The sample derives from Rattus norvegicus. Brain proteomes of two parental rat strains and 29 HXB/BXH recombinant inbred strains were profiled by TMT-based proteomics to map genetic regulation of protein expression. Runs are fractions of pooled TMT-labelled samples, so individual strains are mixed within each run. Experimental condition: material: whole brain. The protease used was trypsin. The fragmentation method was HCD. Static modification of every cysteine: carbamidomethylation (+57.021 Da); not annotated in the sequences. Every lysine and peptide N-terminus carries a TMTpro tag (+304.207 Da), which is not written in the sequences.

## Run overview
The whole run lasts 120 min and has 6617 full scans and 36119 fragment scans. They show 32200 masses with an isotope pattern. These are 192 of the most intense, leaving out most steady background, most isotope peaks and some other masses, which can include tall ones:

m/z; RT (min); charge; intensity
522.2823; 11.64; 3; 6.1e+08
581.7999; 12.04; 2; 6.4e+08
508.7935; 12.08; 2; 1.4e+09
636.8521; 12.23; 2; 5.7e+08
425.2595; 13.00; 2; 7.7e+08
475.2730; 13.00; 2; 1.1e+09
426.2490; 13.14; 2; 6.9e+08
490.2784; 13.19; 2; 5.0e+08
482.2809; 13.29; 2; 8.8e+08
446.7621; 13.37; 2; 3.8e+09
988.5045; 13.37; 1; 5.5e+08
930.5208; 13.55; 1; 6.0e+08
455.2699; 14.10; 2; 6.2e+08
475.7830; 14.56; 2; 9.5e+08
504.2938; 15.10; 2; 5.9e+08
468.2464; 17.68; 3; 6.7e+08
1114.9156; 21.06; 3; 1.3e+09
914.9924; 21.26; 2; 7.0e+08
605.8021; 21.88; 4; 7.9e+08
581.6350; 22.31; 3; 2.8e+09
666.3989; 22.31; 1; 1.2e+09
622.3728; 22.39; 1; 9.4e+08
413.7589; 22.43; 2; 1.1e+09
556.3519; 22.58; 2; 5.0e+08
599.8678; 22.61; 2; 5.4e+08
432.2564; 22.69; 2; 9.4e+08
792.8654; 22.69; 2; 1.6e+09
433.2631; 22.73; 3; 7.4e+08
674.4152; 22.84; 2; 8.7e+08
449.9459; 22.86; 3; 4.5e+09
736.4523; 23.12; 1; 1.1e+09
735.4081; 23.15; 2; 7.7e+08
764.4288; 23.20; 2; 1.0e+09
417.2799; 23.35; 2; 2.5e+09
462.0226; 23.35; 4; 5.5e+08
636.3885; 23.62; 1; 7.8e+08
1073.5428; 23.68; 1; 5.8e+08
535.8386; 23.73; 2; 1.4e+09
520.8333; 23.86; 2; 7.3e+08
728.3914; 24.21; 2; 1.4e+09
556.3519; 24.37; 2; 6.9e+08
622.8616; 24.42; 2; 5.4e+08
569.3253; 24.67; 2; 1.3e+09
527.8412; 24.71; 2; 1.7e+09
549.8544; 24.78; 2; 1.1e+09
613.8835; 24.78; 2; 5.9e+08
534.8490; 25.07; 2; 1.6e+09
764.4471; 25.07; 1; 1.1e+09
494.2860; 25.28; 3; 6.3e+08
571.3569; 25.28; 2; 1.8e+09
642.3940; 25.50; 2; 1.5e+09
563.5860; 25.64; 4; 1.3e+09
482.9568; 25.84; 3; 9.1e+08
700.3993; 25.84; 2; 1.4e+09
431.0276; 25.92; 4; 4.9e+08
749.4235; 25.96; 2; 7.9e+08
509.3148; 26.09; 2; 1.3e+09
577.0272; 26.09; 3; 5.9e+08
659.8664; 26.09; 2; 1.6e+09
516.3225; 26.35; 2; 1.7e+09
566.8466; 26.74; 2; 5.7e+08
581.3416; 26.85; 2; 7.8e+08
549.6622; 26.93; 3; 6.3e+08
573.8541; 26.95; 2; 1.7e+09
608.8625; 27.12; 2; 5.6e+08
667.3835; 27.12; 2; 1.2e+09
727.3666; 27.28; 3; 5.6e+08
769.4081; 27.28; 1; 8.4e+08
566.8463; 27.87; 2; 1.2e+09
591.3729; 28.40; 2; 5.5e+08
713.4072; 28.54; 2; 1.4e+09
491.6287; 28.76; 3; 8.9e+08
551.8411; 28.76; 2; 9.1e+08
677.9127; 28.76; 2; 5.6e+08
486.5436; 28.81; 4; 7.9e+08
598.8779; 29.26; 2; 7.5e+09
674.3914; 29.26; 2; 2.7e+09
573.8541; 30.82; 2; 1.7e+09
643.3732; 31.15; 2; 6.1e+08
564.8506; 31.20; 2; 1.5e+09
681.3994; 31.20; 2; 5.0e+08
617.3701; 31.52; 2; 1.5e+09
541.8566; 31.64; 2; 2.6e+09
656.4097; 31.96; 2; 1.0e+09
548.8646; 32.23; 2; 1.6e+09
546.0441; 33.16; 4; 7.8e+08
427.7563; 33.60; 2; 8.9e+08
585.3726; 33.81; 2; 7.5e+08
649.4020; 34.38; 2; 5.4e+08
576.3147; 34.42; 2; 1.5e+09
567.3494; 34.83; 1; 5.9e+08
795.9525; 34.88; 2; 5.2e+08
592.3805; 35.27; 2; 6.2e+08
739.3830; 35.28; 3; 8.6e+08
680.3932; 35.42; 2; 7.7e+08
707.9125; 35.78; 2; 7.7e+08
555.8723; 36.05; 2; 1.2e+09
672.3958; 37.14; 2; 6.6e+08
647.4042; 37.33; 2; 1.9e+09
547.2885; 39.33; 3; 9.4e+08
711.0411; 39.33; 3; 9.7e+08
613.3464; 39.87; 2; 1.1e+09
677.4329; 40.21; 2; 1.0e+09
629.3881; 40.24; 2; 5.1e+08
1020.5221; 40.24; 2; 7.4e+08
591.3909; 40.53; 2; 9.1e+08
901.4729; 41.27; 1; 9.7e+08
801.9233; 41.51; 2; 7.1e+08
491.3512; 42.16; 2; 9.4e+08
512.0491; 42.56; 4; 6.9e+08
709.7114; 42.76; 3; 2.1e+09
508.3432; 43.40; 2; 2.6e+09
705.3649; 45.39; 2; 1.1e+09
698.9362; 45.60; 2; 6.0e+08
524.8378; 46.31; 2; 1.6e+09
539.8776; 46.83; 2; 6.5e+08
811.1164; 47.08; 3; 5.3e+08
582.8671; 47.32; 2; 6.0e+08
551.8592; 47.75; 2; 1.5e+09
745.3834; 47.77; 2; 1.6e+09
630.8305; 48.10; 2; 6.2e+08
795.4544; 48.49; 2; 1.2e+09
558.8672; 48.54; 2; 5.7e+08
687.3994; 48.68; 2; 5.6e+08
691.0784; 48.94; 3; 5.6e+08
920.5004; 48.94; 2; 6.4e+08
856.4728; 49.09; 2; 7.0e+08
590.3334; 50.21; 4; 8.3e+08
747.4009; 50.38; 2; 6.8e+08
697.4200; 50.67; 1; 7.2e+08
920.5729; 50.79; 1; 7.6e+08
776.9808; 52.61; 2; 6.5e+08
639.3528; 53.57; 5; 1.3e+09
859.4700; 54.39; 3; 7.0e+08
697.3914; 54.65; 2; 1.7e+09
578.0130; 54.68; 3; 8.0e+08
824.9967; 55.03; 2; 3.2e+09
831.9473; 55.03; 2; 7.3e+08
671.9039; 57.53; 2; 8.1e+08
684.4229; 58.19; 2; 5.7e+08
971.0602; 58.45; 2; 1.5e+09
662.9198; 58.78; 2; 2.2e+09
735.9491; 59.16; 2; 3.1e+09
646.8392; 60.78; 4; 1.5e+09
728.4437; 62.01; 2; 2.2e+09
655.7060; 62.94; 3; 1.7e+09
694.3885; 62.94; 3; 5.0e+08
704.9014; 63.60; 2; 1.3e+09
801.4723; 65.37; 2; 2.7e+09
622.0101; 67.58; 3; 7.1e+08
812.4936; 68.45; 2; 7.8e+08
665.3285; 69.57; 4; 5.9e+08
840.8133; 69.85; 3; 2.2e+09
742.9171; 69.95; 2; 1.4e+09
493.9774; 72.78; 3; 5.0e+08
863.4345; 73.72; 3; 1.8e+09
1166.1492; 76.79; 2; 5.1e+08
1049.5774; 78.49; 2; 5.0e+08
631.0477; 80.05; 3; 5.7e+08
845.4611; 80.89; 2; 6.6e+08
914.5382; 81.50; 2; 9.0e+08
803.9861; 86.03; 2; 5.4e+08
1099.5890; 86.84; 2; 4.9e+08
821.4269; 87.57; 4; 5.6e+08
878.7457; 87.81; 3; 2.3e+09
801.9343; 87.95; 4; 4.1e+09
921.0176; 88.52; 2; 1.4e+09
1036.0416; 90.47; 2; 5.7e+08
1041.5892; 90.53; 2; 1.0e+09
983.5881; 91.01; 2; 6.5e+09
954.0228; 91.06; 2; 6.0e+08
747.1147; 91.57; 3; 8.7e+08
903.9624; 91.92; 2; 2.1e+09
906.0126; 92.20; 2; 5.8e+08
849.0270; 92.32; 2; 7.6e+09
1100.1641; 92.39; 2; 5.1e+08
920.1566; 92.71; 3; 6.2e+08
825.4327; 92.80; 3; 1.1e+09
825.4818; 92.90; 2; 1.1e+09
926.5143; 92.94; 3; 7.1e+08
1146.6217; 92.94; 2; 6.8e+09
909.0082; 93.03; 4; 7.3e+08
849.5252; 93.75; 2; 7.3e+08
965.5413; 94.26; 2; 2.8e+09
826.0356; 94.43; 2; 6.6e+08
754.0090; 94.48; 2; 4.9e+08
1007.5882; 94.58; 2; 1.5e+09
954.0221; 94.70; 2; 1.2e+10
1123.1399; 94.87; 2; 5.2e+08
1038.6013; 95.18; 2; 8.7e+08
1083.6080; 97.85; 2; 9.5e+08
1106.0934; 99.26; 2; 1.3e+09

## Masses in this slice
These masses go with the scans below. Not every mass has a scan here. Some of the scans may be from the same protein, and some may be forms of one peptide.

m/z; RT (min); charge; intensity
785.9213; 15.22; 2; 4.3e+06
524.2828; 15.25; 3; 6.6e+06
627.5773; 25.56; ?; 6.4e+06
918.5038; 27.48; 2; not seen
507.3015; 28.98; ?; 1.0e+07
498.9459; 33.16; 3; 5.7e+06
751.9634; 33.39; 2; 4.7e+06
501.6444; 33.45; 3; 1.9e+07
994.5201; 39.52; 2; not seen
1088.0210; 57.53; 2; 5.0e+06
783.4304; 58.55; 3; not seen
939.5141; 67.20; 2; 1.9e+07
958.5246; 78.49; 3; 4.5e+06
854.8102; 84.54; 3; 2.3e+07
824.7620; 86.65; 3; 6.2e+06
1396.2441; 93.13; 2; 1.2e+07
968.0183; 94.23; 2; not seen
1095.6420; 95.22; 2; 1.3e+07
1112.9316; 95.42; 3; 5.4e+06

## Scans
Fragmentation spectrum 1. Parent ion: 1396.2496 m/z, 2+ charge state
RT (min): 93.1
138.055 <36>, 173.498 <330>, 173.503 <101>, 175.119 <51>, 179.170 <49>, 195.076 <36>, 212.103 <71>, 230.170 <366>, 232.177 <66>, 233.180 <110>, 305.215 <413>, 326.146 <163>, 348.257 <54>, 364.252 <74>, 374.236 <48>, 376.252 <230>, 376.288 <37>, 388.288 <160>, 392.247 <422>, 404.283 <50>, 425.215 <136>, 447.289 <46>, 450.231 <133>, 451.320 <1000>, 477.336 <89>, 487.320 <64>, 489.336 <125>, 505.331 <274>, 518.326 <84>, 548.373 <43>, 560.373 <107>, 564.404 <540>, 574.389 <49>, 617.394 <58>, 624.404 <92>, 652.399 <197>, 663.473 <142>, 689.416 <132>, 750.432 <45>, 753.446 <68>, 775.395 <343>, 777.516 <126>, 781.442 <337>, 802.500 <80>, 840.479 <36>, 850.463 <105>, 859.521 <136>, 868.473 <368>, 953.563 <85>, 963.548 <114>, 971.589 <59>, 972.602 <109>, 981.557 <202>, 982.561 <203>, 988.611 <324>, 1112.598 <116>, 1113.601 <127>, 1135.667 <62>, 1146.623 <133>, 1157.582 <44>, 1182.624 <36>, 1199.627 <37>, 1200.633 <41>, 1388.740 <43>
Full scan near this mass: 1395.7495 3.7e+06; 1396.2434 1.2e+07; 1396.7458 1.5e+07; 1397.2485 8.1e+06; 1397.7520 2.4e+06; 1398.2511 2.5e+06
Matched peaks:
mz,ion
451.320,y1 +K
564.404,y2 +L
663.473,y3 +V
777.516,y4 +N
988.611,y6 +PN
1200.633,y19++
392.247,b1 +S
505.331,b2 +L
652.399,b3 +F
781.442,b4 +E
868.473,b5 +S
981.557,b6 +I
1112.598,b7 +M
1199.627,b8 +S
971.589,y6-NH3
487.320,b2-H2O
850.463,b5-H2O
963.548,b6-H2O
364.252,a1
477.336,a2
624.404,a3
753.446,a4
840.479,a5
953.563,a6
212.103,NP internal
326.146,NPN internal
425.215,PNNV internal
305.215,tag ion
982.561,b6 M+1
1113.601,b7 M+1
Best candidate: SLFESIMSTQSSSNPNNVLK 0.99

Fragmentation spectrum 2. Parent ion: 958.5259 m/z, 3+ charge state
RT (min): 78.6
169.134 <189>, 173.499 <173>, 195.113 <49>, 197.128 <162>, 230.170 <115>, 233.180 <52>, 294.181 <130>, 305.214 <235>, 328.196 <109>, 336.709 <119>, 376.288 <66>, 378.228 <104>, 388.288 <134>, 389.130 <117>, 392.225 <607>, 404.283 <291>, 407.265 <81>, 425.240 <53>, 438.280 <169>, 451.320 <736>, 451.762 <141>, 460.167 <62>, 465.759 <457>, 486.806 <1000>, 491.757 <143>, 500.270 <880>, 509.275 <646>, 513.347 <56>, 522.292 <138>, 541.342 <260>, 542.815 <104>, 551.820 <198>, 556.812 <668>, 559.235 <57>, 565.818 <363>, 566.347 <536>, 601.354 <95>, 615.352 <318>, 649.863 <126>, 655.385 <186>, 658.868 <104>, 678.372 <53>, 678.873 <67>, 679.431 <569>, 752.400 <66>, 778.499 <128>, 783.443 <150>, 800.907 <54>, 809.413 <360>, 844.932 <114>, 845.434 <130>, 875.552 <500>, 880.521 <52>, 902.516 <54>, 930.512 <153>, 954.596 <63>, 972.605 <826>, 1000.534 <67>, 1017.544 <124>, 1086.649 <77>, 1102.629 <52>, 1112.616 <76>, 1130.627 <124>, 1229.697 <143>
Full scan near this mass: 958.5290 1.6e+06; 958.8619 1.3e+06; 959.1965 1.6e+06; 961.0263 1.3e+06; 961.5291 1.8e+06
Matched peaks:
mz,ion
451.320,y1 +K
566.347,y2 +D
679.431,y3 +I
778.499,y4 +V
875.552,y5 +P
438.280,y5++
972.605,y6 +P
486.806,y6++
1086.649,y7 +N
404.283,b1 +V
541.342,b2 +H
655.385,b3 +N
328.196,b3++
783.443,b4 +Q
392.225,b4++
930.512,b5 +F
465.759,b5++
1017.544,b6 +S
509.275,b6++
1130.627,b7 +L
565.818,b7++
1229.697,b8 +V
615.352,b8++
658.868,b9++ +S
809.413,b12++ +GED
844.932,b13++ +A
954.596,y6-H2O
500.270,b6-H2O++
1112.616,b7-H2O
556.812,b7-H2O++
649.863,b9-H2O++
678.372,b10-H2O++
800.907,b12-NH3++
376.288,a1
513.347,a2
902.516,a5
1102.629,a7
169.134,PV-CO internal
195.113,PP internal
197.128,PV internal
294.181,PPV internal
389.130,SGED internal
407.265,PPVI internal
425.240,PVID internal
522.292,PPVID internal
305.214,tag ion
678.873,b10-H2O++ M+1
845.434,b13++ M+1
Best candidate: VHNQFSLVSGEDAVNPPVIDK 0.99

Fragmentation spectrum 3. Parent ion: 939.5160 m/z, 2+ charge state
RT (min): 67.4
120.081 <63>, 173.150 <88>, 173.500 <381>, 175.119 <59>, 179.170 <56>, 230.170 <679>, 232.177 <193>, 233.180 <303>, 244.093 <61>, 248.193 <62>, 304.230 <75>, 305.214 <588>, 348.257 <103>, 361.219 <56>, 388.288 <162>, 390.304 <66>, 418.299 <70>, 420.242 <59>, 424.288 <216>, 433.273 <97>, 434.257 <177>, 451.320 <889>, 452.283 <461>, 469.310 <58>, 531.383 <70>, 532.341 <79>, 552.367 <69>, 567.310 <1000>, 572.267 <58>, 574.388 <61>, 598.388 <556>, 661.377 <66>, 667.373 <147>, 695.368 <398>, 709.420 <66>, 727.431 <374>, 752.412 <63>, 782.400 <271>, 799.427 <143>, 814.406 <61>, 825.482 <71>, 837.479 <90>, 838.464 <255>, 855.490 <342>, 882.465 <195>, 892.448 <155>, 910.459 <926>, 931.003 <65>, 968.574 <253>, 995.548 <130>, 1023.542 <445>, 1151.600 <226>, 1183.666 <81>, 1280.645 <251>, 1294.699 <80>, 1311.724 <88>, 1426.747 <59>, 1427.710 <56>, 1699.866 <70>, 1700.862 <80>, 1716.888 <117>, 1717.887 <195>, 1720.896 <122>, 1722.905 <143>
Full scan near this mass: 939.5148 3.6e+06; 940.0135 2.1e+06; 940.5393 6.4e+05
Matched peaks:
mz,ion
451.320,y1 +K
598.388,y2 +F
727.431,y3 +E
855.490,y4 +Q
968.574,y5 +I
1183.666,y7 +SQ
1311.724,y8 +Q
1426.747,y9 +D
452.283,b1 +F
567.310,b2 +D
695.368,b3 +Q
782.400,b4 +S
910.459,b5 +Q
1023.542,b6 +I
1151.600,b7 +Q
1280.645,b8 +E
1427.710,b9 +F
709.420,y3-H2O
837.479,y4-H2O
838.464,y4-NH3
1294.699,y8-NH3
892.448,b5-H2O
424.288,a1
667.373,a3
882.465,a5
995.548,a6
931.003,precursor-NH3++
244.093,DQ internal
120.081,imm(F)
305.214,tag ion
Best candidate: FDQSQIQEFK 0.99

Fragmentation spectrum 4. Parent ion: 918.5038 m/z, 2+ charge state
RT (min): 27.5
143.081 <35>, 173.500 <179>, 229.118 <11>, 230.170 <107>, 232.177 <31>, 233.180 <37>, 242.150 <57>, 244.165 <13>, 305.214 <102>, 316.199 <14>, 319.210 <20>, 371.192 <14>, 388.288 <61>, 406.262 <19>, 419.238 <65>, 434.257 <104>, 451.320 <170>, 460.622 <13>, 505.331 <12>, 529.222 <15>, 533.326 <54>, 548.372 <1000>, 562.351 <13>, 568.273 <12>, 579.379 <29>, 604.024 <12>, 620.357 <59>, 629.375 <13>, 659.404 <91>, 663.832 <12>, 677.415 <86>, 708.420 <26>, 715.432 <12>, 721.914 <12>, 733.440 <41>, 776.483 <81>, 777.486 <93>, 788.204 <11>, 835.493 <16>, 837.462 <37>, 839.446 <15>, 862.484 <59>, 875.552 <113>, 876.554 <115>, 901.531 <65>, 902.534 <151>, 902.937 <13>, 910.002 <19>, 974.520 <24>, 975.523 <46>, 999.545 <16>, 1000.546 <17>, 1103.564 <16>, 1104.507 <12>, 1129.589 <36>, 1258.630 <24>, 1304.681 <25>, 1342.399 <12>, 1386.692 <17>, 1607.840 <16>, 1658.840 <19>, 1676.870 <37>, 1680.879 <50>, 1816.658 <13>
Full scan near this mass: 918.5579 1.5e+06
Matched peaks:
mz,ion
451.320,y1 +K
579.379,y2 +Q
708.420,y3 +E
837.462,y4 +E
974.520,y5 +H
1103.564,y6 +E
434.257,b1 +E
533.326,b2 +V
620.357,b3 +S
733.440,b4 +L
862.484,b5 +E
999.545,b6 +H
562.351,y2-NH3
715.432,b4-H2O
406.262,a1
505.331,a2
305.214,tag ion
1000.546,b6 M+1
Best candidate: EVSLEHEEQK 0.99

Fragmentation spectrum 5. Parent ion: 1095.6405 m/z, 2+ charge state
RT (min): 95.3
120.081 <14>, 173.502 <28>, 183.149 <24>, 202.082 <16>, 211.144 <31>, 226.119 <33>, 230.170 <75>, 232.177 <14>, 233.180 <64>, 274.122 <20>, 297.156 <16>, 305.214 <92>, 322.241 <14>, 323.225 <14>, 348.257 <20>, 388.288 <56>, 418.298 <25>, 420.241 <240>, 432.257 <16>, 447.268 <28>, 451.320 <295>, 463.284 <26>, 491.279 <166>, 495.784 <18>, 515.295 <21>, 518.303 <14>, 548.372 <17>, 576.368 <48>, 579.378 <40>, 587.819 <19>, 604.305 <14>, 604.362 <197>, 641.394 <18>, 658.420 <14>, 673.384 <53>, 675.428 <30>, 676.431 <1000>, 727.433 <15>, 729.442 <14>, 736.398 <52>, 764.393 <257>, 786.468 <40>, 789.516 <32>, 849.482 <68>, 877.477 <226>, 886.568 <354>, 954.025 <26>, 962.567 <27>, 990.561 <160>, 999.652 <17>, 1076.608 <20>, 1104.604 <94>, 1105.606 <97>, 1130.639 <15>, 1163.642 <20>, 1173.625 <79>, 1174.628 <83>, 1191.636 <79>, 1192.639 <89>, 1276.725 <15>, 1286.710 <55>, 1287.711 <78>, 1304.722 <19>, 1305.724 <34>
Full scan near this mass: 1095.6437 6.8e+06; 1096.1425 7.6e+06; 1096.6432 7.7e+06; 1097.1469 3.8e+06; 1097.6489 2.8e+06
Matched peaks:
mz,ion
451.320,y1 +K
579.378,y2 +Q
676.431,y3 +P
789.516,y4 +L
886.568,y5 +P
999.652,y6 +I
420.241,b1 +D
491.279,b2 +A
604.362,b3 +L
764.393,b4 +C
877.477,b5 +L
990.561,b6 +I
1104.604,b7 +N
1191.636,b8 +S
1304.722,b9 +I
658.420,y3-H2O
1173.625,b8-H2O
1286.710,b9-H2O
463.284,a2
576.368,a3
736.398,a4
849.482,a5
962.567,a6
1076.608,a7
1163.642,a8
1276.725,a9
183.149,IP-CO internal
202.082,NS internal
211.144,IP internal
226.119,PQ internal
274.122,LC internal
305.214,tag ion
1105.606,b7 M+1
1174.628,b8-H2O M+1
1192.639,b8 M+1
1287.711,b9-H2O M+1
Best candidate: DALCLINSIPLPQK 0.99

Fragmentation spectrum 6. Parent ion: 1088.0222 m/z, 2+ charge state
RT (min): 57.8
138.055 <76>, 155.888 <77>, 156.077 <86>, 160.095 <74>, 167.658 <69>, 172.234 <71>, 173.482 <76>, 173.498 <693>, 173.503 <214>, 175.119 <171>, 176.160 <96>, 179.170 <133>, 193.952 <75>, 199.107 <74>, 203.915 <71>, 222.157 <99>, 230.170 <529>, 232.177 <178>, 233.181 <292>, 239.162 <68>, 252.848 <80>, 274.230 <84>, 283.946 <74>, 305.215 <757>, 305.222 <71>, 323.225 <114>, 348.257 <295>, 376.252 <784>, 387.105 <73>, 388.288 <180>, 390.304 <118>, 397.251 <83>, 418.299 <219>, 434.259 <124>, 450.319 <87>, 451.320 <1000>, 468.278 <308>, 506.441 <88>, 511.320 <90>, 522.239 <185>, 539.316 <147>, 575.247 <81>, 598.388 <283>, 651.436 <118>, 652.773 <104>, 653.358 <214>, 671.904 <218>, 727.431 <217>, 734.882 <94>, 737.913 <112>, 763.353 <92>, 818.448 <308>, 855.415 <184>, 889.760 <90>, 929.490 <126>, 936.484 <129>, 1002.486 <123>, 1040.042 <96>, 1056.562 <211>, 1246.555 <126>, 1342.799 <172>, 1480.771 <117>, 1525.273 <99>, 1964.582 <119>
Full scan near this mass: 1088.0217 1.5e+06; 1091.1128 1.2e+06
Matched peaks:
mz,ion
451.320,y1 +K
598.388,y2 +F
727.431,y3 +E
929.490,y5 +SD
376.252,b1 +A
539.316,b2 +Y
653.358,b3 +N
855.415,b5 +SD
1002.486,b6 +F
1246.555,b8 +ED
348.257,a1
511.320,a2
305.215,tag ion
Best candidate: AYNSDFEDSDEFK 0.99

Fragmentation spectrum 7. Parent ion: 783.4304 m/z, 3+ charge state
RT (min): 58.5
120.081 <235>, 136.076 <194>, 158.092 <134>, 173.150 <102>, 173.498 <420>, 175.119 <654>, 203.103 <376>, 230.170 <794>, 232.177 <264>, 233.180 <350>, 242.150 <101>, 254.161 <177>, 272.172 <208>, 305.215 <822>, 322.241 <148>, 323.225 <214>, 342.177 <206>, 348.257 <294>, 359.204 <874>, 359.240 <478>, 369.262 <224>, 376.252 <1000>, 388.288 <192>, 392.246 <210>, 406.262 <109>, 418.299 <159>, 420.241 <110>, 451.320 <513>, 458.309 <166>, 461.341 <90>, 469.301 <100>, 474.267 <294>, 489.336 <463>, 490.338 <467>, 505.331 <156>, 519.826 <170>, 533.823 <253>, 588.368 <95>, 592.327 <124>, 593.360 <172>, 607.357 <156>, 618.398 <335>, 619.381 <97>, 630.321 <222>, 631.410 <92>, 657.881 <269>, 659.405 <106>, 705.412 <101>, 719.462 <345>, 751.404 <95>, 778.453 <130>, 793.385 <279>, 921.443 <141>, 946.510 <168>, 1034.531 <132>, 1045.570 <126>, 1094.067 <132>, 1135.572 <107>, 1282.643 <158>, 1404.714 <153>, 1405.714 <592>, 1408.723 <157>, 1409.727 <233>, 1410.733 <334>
Matched peaks:
mz,ion
203.103,y2 +PS
359.204,y3 +R
630.321,y6 +GVD
793.385,y7 +Y
921.443,y8 +Q
1034.531,y9 +L
1135.572,y10 +T
1282.643,y11 +F
369.262,b1++ +K
469.301,b3++ +AE
533.823,b4++ +E
607.357,b5++ +F
657.881,b6++ +T
778.453,b8++ +LQ
342.177,y3-NH3
705.412,b7-H2O++
120.081,imm(F)
136.076,imm(Y)
305.215,tag ion
Best candidate: KAEEFTLQYGVDRPS 0.99

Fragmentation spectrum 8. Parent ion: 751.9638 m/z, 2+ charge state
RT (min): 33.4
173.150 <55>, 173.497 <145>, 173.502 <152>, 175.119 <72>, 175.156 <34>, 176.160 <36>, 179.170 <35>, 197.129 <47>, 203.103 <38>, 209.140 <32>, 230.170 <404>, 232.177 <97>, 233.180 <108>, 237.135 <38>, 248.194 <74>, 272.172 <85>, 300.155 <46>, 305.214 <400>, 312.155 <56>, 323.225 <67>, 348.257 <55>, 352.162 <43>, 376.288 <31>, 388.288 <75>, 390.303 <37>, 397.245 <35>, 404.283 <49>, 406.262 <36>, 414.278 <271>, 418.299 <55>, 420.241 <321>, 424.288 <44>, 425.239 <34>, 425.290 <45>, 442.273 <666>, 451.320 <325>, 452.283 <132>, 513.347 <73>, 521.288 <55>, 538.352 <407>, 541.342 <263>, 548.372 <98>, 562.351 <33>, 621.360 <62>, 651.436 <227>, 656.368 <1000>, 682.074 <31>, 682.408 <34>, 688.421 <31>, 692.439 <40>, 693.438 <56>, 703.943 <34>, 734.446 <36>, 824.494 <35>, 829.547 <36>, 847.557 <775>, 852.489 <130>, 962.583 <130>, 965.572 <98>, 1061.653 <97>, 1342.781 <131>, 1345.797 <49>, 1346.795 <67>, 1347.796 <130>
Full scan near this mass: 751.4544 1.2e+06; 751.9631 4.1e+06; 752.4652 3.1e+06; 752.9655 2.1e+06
Matched peaks:
mz,ion
451.320,y1 +K
538.352,y2 +S
651.436,y3 +I
847.557,y5 +PV
962.583,y6 +D
1061.653,y7 +V
442.273,b1 +H
541.342,b2 +V
656.368,b3 +D
852.489,b5 +PV
965.572,b6 +I
829.547,y5-H2O
414.278,a1
513.347,a2
824.494,a5
197.129,PV internal
312.155,VDP internal
397.245,PVIS internal
425.239,DPVI internal
305.214,tag ion
Best candidate: HVDPVISK 0.99

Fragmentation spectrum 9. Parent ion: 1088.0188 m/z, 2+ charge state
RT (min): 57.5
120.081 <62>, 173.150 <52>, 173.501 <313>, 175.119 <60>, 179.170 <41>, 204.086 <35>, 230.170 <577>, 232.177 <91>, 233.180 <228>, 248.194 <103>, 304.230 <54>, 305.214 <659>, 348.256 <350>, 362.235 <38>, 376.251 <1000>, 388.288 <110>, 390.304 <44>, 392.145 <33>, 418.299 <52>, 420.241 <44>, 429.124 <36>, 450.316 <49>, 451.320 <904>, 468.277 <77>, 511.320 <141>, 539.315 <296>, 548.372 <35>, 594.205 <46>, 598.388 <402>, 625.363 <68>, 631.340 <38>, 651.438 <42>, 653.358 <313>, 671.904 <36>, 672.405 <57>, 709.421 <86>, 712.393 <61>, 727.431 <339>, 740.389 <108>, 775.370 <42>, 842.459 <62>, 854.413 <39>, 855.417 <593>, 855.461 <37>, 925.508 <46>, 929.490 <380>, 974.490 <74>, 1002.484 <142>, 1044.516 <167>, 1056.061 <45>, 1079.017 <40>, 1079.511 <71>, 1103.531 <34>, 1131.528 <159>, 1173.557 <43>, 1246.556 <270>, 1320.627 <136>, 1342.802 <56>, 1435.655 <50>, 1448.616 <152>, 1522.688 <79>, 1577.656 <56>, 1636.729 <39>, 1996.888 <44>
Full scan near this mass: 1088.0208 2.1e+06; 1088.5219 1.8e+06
Same precursor as scan 6 and at about the same time. Shared peaks include that scan's b3, b5, b6, b8, y1, y2, y3 and y5.
Matched peaks:
mz,ion
451.320,y1 +K
598.388,y2 +F
727.431,y3 +E
842.459,y4 +D
929.490,y5 +S
1044.516,y6 +D
1173.557,y7 +E
1320.627,y8 +F
1435.655,y9 +D
1522.688,y10 +S
1636.729,y11 +N
376.251,b1 +A
539.315,b2 +Y
653.358,b3 +N
740.389,b4 +S
855.417,b5 +D
1002.484,b6 +F
1131.528,b7 +E
1246.556,b8 +D
1448.616,b10 +SD
1577.656,b11 +E
709.421,y3-H2O
348.256,a1
511.320,a2
625.363,a3
712.393,a4
974.490,a6
1103.531,a7
1079.017,precursor-H2O++
1079.511,precursor-NH3++
392.145,DFE internal
120.081,imm(F)
305.214,tag ion
Best candidate: AYNSDFEDSDEFK 0.99

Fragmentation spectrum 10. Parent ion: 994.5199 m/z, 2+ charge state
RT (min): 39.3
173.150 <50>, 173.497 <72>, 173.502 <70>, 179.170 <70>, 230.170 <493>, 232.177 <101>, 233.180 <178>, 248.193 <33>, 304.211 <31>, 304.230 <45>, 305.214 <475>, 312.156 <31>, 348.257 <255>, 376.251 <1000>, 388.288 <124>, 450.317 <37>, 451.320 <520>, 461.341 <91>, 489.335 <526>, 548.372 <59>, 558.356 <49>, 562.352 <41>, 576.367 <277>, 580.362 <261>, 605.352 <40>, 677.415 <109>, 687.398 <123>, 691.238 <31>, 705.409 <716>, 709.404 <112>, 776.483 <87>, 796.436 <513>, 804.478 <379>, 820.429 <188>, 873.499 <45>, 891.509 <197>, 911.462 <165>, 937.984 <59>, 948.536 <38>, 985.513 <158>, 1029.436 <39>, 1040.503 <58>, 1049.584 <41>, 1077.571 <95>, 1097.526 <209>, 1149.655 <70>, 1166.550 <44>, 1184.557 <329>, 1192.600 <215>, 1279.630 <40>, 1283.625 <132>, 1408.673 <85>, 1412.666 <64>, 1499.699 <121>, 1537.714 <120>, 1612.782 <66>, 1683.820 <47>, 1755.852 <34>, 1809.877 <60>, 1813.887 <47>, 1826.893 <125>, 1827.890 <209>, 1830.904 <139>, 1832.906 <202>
Matched peaks:
mz,ion
451.320,y1 +K
580.362,y2 +E
709.404,y3 +E
796.436,y4 +S
911.462,y5 +D
1040.503,y6 +E
1097.526,y7 +G
1184.557,y8 +S
1283.625,y9 +V
1412.666,y10 +E
1499.699,y11 +S
1612.782,y12 +L
376.251,b1 +A
489.335,b2 +L
576.367,b3 +S
705.409,b4 +E
804.478,b5 +V
891.509,b6 +S
948.536,b7 +G
1077.571,b8 +E
1192.600,b9 +D
1279.630,b10 +S
1408.673,b11 +E
1537.714,b12 +E
562.352,y2-H2O
1166.550,y8-H2O
558.356,b3-H2O
687.398,b4-H2O
873.499,b6-H2O
348.257,a1
461.341,a2
548.372,a3
677.415,a4
776.483,a5
1049.584,a8
985.513,precursor-H2O++
305.214,tag ion
Best candidate: ALSEVSGEDSEEK 0.99

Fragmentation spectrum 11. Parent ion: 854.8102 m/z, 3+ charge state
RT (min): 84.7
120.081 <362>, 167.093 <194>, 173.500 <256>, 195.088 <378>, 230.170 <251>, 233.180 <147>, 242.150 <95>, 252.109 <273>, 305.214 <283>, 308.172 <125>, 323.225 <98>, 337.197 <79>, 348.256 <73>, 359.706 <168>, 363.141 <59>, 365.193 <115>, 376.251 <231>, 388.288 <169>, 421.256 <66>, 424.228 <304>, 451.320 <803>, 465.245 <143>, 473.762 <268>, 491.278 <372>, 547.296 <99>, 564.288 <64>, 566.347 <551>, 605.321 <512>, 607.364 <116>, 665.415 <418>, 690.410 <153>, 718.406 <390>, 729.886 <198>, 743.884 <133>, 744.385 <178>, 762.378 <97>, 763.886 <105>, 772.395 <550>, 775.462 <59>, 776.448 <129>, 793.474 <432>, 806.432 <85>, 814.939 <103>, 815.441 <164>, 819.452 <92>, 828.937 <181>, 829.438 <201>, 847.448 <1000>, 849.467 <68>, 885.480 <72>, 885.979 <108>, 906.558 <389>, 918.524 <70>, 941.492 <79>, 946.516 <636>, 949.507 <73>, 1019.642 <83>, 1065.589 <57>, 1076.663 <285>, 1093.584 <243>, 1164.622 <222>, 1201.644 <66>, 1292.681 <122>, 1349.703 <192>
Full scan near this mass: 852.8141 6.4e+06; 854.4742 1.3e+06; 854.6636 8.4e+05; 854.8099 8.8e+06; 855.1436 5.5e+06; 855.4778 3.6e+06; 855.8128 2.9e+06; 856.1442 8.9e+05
Matched peaks:
mz,ion
451.320,y1 +K
566.347,y2 +D
665.415,y3 +V
793.474,y4 +Q
906.558,y5 +I
1019.642,y6 +I
1076.663,y7 +G
607.364,y8++ +H
376.251,b1 +A
491.278,b2 +D
605.321,b3 +N
718.406,b4 +I
847.448,b5 +E
946.516,b6 +V
1093.584,b7 +F
1164.622,b8 +A
1292.681,b9 +Q
1349.703,b10 +G
743.884,b11++ +H
772.395,b12++ +G
828.937,b13++ +I
885.480,b14++ +I
949.507,b15++ +Q
775.462,y4-H2O
776.448,y4-NH3
829.438,b5-H2O
763.886,b12-NH3++
348.256,a1
690.410,a4
819.452,a5
918.524,a6
1065.589,a7
167.093,GH-CO internal
195.088,GH internal
242.150,IQ internal
252.109,GHG internal
308.172,HGI internal
365.193,GHGI internal
421.256,HGII internal
120.081,imm(F)
305.214,tag ion
744.385,b11++ M+1
885.979,b14++ M+1
Best candidate: ADNIEVFAQGHGIIQVDK 0.99

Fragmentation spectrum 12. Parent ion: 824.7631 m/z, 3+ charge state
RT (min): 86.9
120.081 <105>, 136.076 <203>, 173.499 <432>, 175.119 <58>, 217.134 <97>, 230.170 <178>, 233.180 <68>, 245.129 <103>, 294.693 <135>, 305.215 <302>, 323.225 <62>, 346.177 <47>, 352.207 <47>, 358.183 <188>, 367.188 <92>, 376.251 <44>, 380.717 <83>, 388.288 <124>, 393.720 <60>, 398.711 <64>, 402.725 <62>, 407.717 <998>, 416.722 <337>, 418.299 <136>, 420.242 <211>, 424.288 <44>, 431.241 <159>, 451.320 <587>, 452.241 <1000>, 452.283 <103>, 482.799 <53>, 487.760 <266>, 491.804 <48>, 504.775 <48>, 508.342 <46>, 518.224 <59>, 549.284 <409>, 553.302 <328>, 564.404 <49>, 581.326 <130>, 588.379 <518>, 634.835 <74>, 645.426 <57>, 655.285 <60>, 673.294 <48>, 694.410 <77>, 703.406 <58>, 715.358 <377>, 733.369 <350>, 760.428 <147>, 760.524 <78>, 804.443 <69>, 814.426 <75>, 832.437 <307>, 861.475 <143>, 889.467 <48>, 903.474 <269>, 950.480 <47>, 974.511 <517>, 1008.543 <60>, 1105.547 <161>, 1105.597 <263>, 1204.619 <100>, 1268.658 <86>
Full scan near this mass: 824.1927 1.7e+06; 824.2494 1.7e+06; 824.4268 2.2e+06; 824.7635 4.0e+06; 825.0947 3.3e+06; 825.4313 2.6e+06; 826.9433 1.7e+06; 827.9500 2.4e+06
Matched peaks:
mz,ion
451.320,y1 +K
588.379,y2 +H
294.693,y2++
703.406,y3 +D
352.207,y3++
760.428,y4 +G
380.717,y4++
861.475,y5 +T
431.241,y5++
1008.543,y6 +F
504.775,y6++
1105.597,y7 +P
553.302,y7++
1268.658,y8 +Y
634.835,y8++
420.242,b1 +D
549.284,b2 +E
733.369,b4 +PS
832.437,b5 +V
903.474,b6 +A
974.511,b7 +A
1105.547,b8 +M
1204.619,b9 +V
715.358,b4-H2O
814.426,b5-H2O
804.443,a5
217.134,PF-CO internal
245.129,PF internal
346.177,PFT internal
518.224,PFTGD internal
655.285,PFTGDH internal
120.081,imm(F)
136.076,imm(Y)
305.215,tag ion
Best candidate: DEPSVAAMVYPFTGDHK 0.99

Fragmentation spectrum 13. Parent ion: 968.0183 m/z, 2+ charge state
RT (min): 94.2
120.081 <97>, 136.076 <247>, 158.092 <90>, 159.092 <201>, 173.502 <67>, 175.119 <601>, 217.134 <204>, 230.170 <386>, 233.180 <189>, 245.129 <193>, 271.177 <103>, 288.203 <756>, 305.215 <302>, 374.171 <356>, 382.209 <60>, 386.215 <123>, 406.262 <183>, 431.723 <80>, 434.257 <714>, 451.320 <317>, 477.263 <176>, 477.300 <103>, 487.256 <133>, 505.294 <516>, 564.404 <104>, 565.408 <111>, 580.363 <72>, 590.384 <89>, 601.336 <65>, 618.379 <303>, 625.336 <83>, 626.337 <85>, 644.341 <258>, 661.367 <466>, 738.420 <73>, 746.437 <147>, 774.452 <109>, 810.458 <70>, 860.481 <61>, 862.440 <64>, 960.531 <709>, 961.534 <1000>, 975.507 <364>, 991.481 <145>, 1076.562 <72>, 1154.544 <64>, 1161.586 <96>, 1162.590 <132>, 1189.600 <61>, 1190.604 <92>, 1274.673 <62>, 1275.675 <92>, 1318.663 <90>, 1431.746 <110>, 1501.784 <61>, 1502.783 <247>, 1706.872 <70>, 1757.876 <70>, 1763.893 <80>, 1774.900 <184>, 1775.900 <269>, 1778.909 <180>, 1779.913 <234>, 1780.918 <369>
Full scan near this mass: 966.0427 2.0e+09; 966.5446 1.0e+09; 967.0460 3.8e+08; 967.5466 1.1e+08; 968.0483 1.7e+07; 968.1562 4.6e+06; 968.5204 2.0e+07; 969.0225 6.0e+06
Matched peaks:
mz,ion
175.119,y1 +R
288.203,y2 +L
661.367,y5 +PFE
774.452,y6 +L
960.531,y7 +W
1189.600,y9 +ND
1501.784,y12 +ALQ
434.257,b1 +E
505.294,b2 +A
618.379,b3 +L
746.437,b4 +Q
860.481,b5 +N
975.507,b6 +D
1161.586,b7 +W
1274.673,b8 +L
158.092,y1-NH3
271.177,y2-NH3
644.341,y5-NH3
406.262,a1
477.300,a2
590.384,a3
217.134,PF-CO internal
245.129,PF internal
374.171,PFE internal
487.256,LPFE internal
120.081,imm(F)
159.092,imm(W)
305.215,tag ion
1162.590,b7 M+1
1275.675,b8 M+1
Best candidate: EALQNDWLPFELR 0.99

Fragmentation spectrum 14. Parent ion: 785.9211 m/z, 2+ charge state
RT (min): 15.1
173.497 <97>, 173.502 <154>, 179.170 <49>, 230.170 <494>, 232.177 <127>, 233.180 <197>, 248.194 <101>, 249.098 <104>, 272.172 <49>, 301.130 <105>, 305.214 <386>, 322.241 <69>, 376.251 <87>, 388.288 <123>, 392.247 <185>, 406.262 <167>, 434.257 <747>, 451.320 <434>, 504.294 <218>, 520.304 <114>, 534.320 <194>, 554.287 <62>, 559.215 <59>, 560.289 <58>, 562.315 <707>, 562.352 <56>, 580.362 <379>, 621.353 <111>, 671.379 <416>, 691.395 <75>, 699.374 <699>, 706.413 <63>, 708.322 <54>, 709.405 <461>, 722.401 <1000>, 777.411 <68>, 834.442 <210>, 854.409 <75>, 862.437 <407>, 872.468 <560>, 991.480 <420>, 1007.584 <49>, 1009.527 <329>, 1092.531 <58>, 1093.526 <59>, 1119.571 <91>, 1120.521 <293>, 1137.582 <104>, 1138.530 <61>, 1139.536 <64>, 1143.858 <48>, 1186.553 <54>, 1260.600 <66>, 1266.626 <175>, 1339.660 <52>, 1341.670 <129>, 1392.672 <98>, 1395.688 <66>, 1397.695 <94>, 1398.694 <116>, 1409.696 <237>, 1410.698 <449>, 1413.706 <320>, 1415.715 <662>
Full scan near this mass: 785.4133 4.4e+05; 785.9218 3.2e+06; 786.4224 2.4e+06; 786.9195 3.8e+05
Matched peaks:
mz,ion
451.320,y1 +K
580.362,y2 +E
709.405,y3 +E
872.468,y4 +Y
1009.527,y5 +H
1137.582,y6 +Q
434.257,b1 +E
562.315,b2 +Q
699.374,b3 +H
862.437,b4 +Y
991.480,b5 +E
1120.521,b6 +E
562.352,y2-H2O
691.395,y3-H2O
1119.571,y6-H2O
560.289,y6-H2O++
406.262,a1
534.320,a2
671.379,a3
834.442,a4
1092.531,a6
777.411,precursor-NH3++
301.130,HY internal
559.215,HYEE internal
305.214,tag ion
1093.526,a6 M+1
Best candidate: EQHYEEK 0.99

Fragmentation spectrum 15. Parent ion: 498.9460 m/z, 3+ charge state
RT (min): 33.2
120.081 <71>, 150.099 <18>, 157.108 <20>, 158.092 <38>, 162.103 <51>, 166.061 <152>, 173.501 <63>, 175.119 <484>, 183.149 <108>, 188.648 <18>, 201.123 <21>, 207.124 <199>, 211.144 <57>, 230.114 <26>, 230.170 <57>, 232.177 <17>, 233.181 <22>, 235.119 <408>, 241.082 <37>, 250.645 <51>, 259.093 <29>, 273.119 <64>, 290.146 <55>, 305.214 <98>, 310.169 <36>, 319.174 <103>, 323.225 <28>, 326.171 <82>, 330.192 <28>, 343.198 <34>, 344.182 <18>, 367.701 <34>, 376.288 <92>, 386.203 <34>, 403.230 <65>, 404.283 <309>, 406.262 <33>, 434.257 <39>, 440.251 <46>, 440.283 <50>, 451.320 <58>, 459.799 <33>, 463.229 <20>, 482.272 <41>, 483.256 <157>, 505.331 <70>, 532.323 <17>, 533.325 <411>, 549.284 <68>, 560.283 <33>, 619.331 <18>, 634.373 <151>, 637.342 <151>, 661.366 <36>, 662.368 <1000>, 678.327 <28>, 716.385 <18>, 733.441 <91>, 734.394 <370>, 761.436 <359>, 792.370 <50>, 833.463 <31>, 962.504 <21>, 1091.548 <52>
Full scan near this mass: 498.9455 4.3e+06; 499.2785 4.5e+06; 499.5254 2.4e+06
Matched peaks:
mz,ion
175.119,y1 +R
290.146,y2 +D
403.230,y3 +L
250.645,y4++ +P
637.342,y5 +H
319.174,y5++
734.394,y6 +P
367.701,y6++
833.463,y7 +V
962.504,y8 +E
1091.548,y9 +E
404.283,b1 +V
533.325,b2 +E
662.368,b3 +E
761.436,b4 +V
157.108,y1-H2O
158.092,y1-NH3
273.119,y2-NH3
386.203,y3-NH3
482.272,y4-H2O
483.256,y4-NH3
619.331,y5-H2O
310.169,y5-H2O++
716.385,y6-H2O
376.288,a1
505.331,a2
634.373,a3
733.441,a4
183.149,PL-CO internal
207.124,PH-CO internal
211.144,PL internal
235.119,PH internal
241.082,EE-H2O internal
259.093,EE internal
326.171,EVP internal
463.229,EVPH internal
560.283,PHPLD internal
305.214,tag ion
Best candidate: VEEVPHPLDR 0.99

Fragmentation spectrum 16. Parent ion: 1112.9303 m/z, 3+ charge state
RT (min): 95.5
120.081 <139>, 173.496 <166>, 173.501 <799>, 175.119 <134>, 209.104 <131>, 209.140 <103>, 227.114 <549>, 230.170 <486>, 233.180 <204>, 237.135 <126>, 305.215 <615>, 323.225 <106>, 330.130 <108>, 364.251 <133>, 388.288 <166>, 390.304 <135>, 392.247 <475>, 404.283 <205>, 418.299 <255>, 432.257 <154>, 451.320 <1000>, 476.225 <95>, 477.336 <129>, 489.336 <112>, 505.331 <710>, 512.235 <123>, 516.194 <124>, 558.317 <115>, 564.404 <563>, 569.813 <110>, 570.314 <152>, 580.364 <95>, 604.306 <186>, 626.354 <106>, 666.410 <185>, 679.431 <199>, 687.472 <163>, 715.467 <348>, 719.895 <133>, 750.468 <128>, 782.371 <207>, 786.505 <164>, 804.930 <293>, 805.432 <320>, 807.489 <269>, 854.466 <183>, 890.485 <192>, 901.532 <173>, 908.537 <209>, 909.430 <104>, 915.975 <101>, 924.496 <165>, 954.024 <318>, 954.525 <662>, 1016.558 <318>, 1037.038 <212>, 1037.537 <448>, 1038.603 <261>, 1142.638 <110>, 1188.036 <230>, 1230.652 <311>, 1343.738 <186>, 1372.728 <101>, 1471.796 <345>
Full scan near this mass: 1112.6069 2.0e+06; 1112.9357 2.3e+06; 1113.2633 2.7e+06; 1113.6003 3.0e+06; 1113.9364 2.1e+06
Matched peaks:
mz,ion
451.320,y1 +K
564.404,y2 +L
679.431,y3 +D
750.468,y4 +A
807.489,y5 +G
908.537,y6 +T
1142.638,y8 +SF
1372.728,y10 +TE
392.247,b1 +S
505.331,b2 +L
715.467,b4 +PL
786.505,b5 +A
901.532,b6 +D
1016.558,b7 +D
1230.652,b9 +VD
1343.738,b10 +L
1471.796,b11 +Q
804.930,b12++ +H
854.466,b13++ +V
924.496,b15-H2O++
364.251,a1
477.336,a2
687.472,a4
209.140,HV-CO internal
237.135,HV internal
330.130,DDV internal
512.235,PLADD internal
120.081,imm(F)
305.215,tag ion
805.432,b12++ M+1
Best candidate: SLPLADDVDLQHVASVTESFTGADLK 0.99

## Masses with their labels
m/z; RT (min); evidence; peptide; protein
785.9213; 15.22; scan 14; EQHYEEK; Cit
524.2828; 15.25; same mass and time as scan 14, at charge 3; EQHYEEK; Cit
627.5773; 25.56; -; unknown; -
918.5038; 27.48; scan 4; EVSLEHEEQK; Cit
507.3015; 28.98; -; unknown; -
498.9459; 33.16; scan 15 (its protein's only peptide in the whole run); VEEVPHPLDR; Parp3 (rests on one peptide)
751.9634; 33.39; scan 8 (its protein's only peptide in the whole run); HVDPVISK; Map7 (rests on one peptide)
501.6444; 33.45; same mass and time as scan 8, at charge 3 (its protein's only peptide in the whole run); HVDPVISK; Map7 (rests on one peptide)
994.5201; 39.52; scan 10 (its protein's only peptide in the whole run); ALSEVSGEDSEEK; Lrrc8c (rests on one peptide)
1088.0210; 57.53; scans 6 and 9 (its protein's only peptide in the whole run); AYNSDFEDSDEFK; Brinp3 (rests on one peptide)
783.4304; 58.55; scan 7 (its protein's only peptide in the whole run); KAEEFTLQYGVDRPS; Ube2l6 (rests on one peptide)
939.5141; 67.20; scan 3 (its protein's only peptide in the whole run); FDQSQIQEFK; Myl10 (or a close relative) (rests on one peptide)
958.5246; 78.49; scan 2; VHNQFSLVSGEDAVNPPVIDK; Vps13c
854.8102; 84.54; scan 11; ADNIEVFAQGHGIIQVDK; Tpp2
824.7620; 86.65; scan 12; DEPSVAAMVYPFTGDHK; Acly
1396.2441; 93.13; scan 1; SLFESIMSTQSSSNPNNVLK; Pfas
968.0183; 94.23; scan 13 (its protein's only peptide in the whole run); EALQNDWLPFELR; Ubxn6 (rests on one peptide)
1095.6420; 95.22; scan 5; DALCLINSIPLPQK; Vps13c
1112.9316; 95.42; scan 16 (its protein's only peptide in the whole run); SLPLADDVDLQHVASVTESFTGADLK; Pex1 (rests on one peptide)

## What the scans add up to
- Scans 2 and 5: 2 peptides of Vacuolar protein sorting 13 homolog C (Vps13c, A0A8I5ZMR7). These scans cover residues 800-813 and 1246-1266 of its 3718 residues.
- Scans 4 and 14: 2 peptides of Citron rho-interacting kinase (Cit, E9PSL7). These scans cover residues 759-765 and 901-910 of its 2055 residues.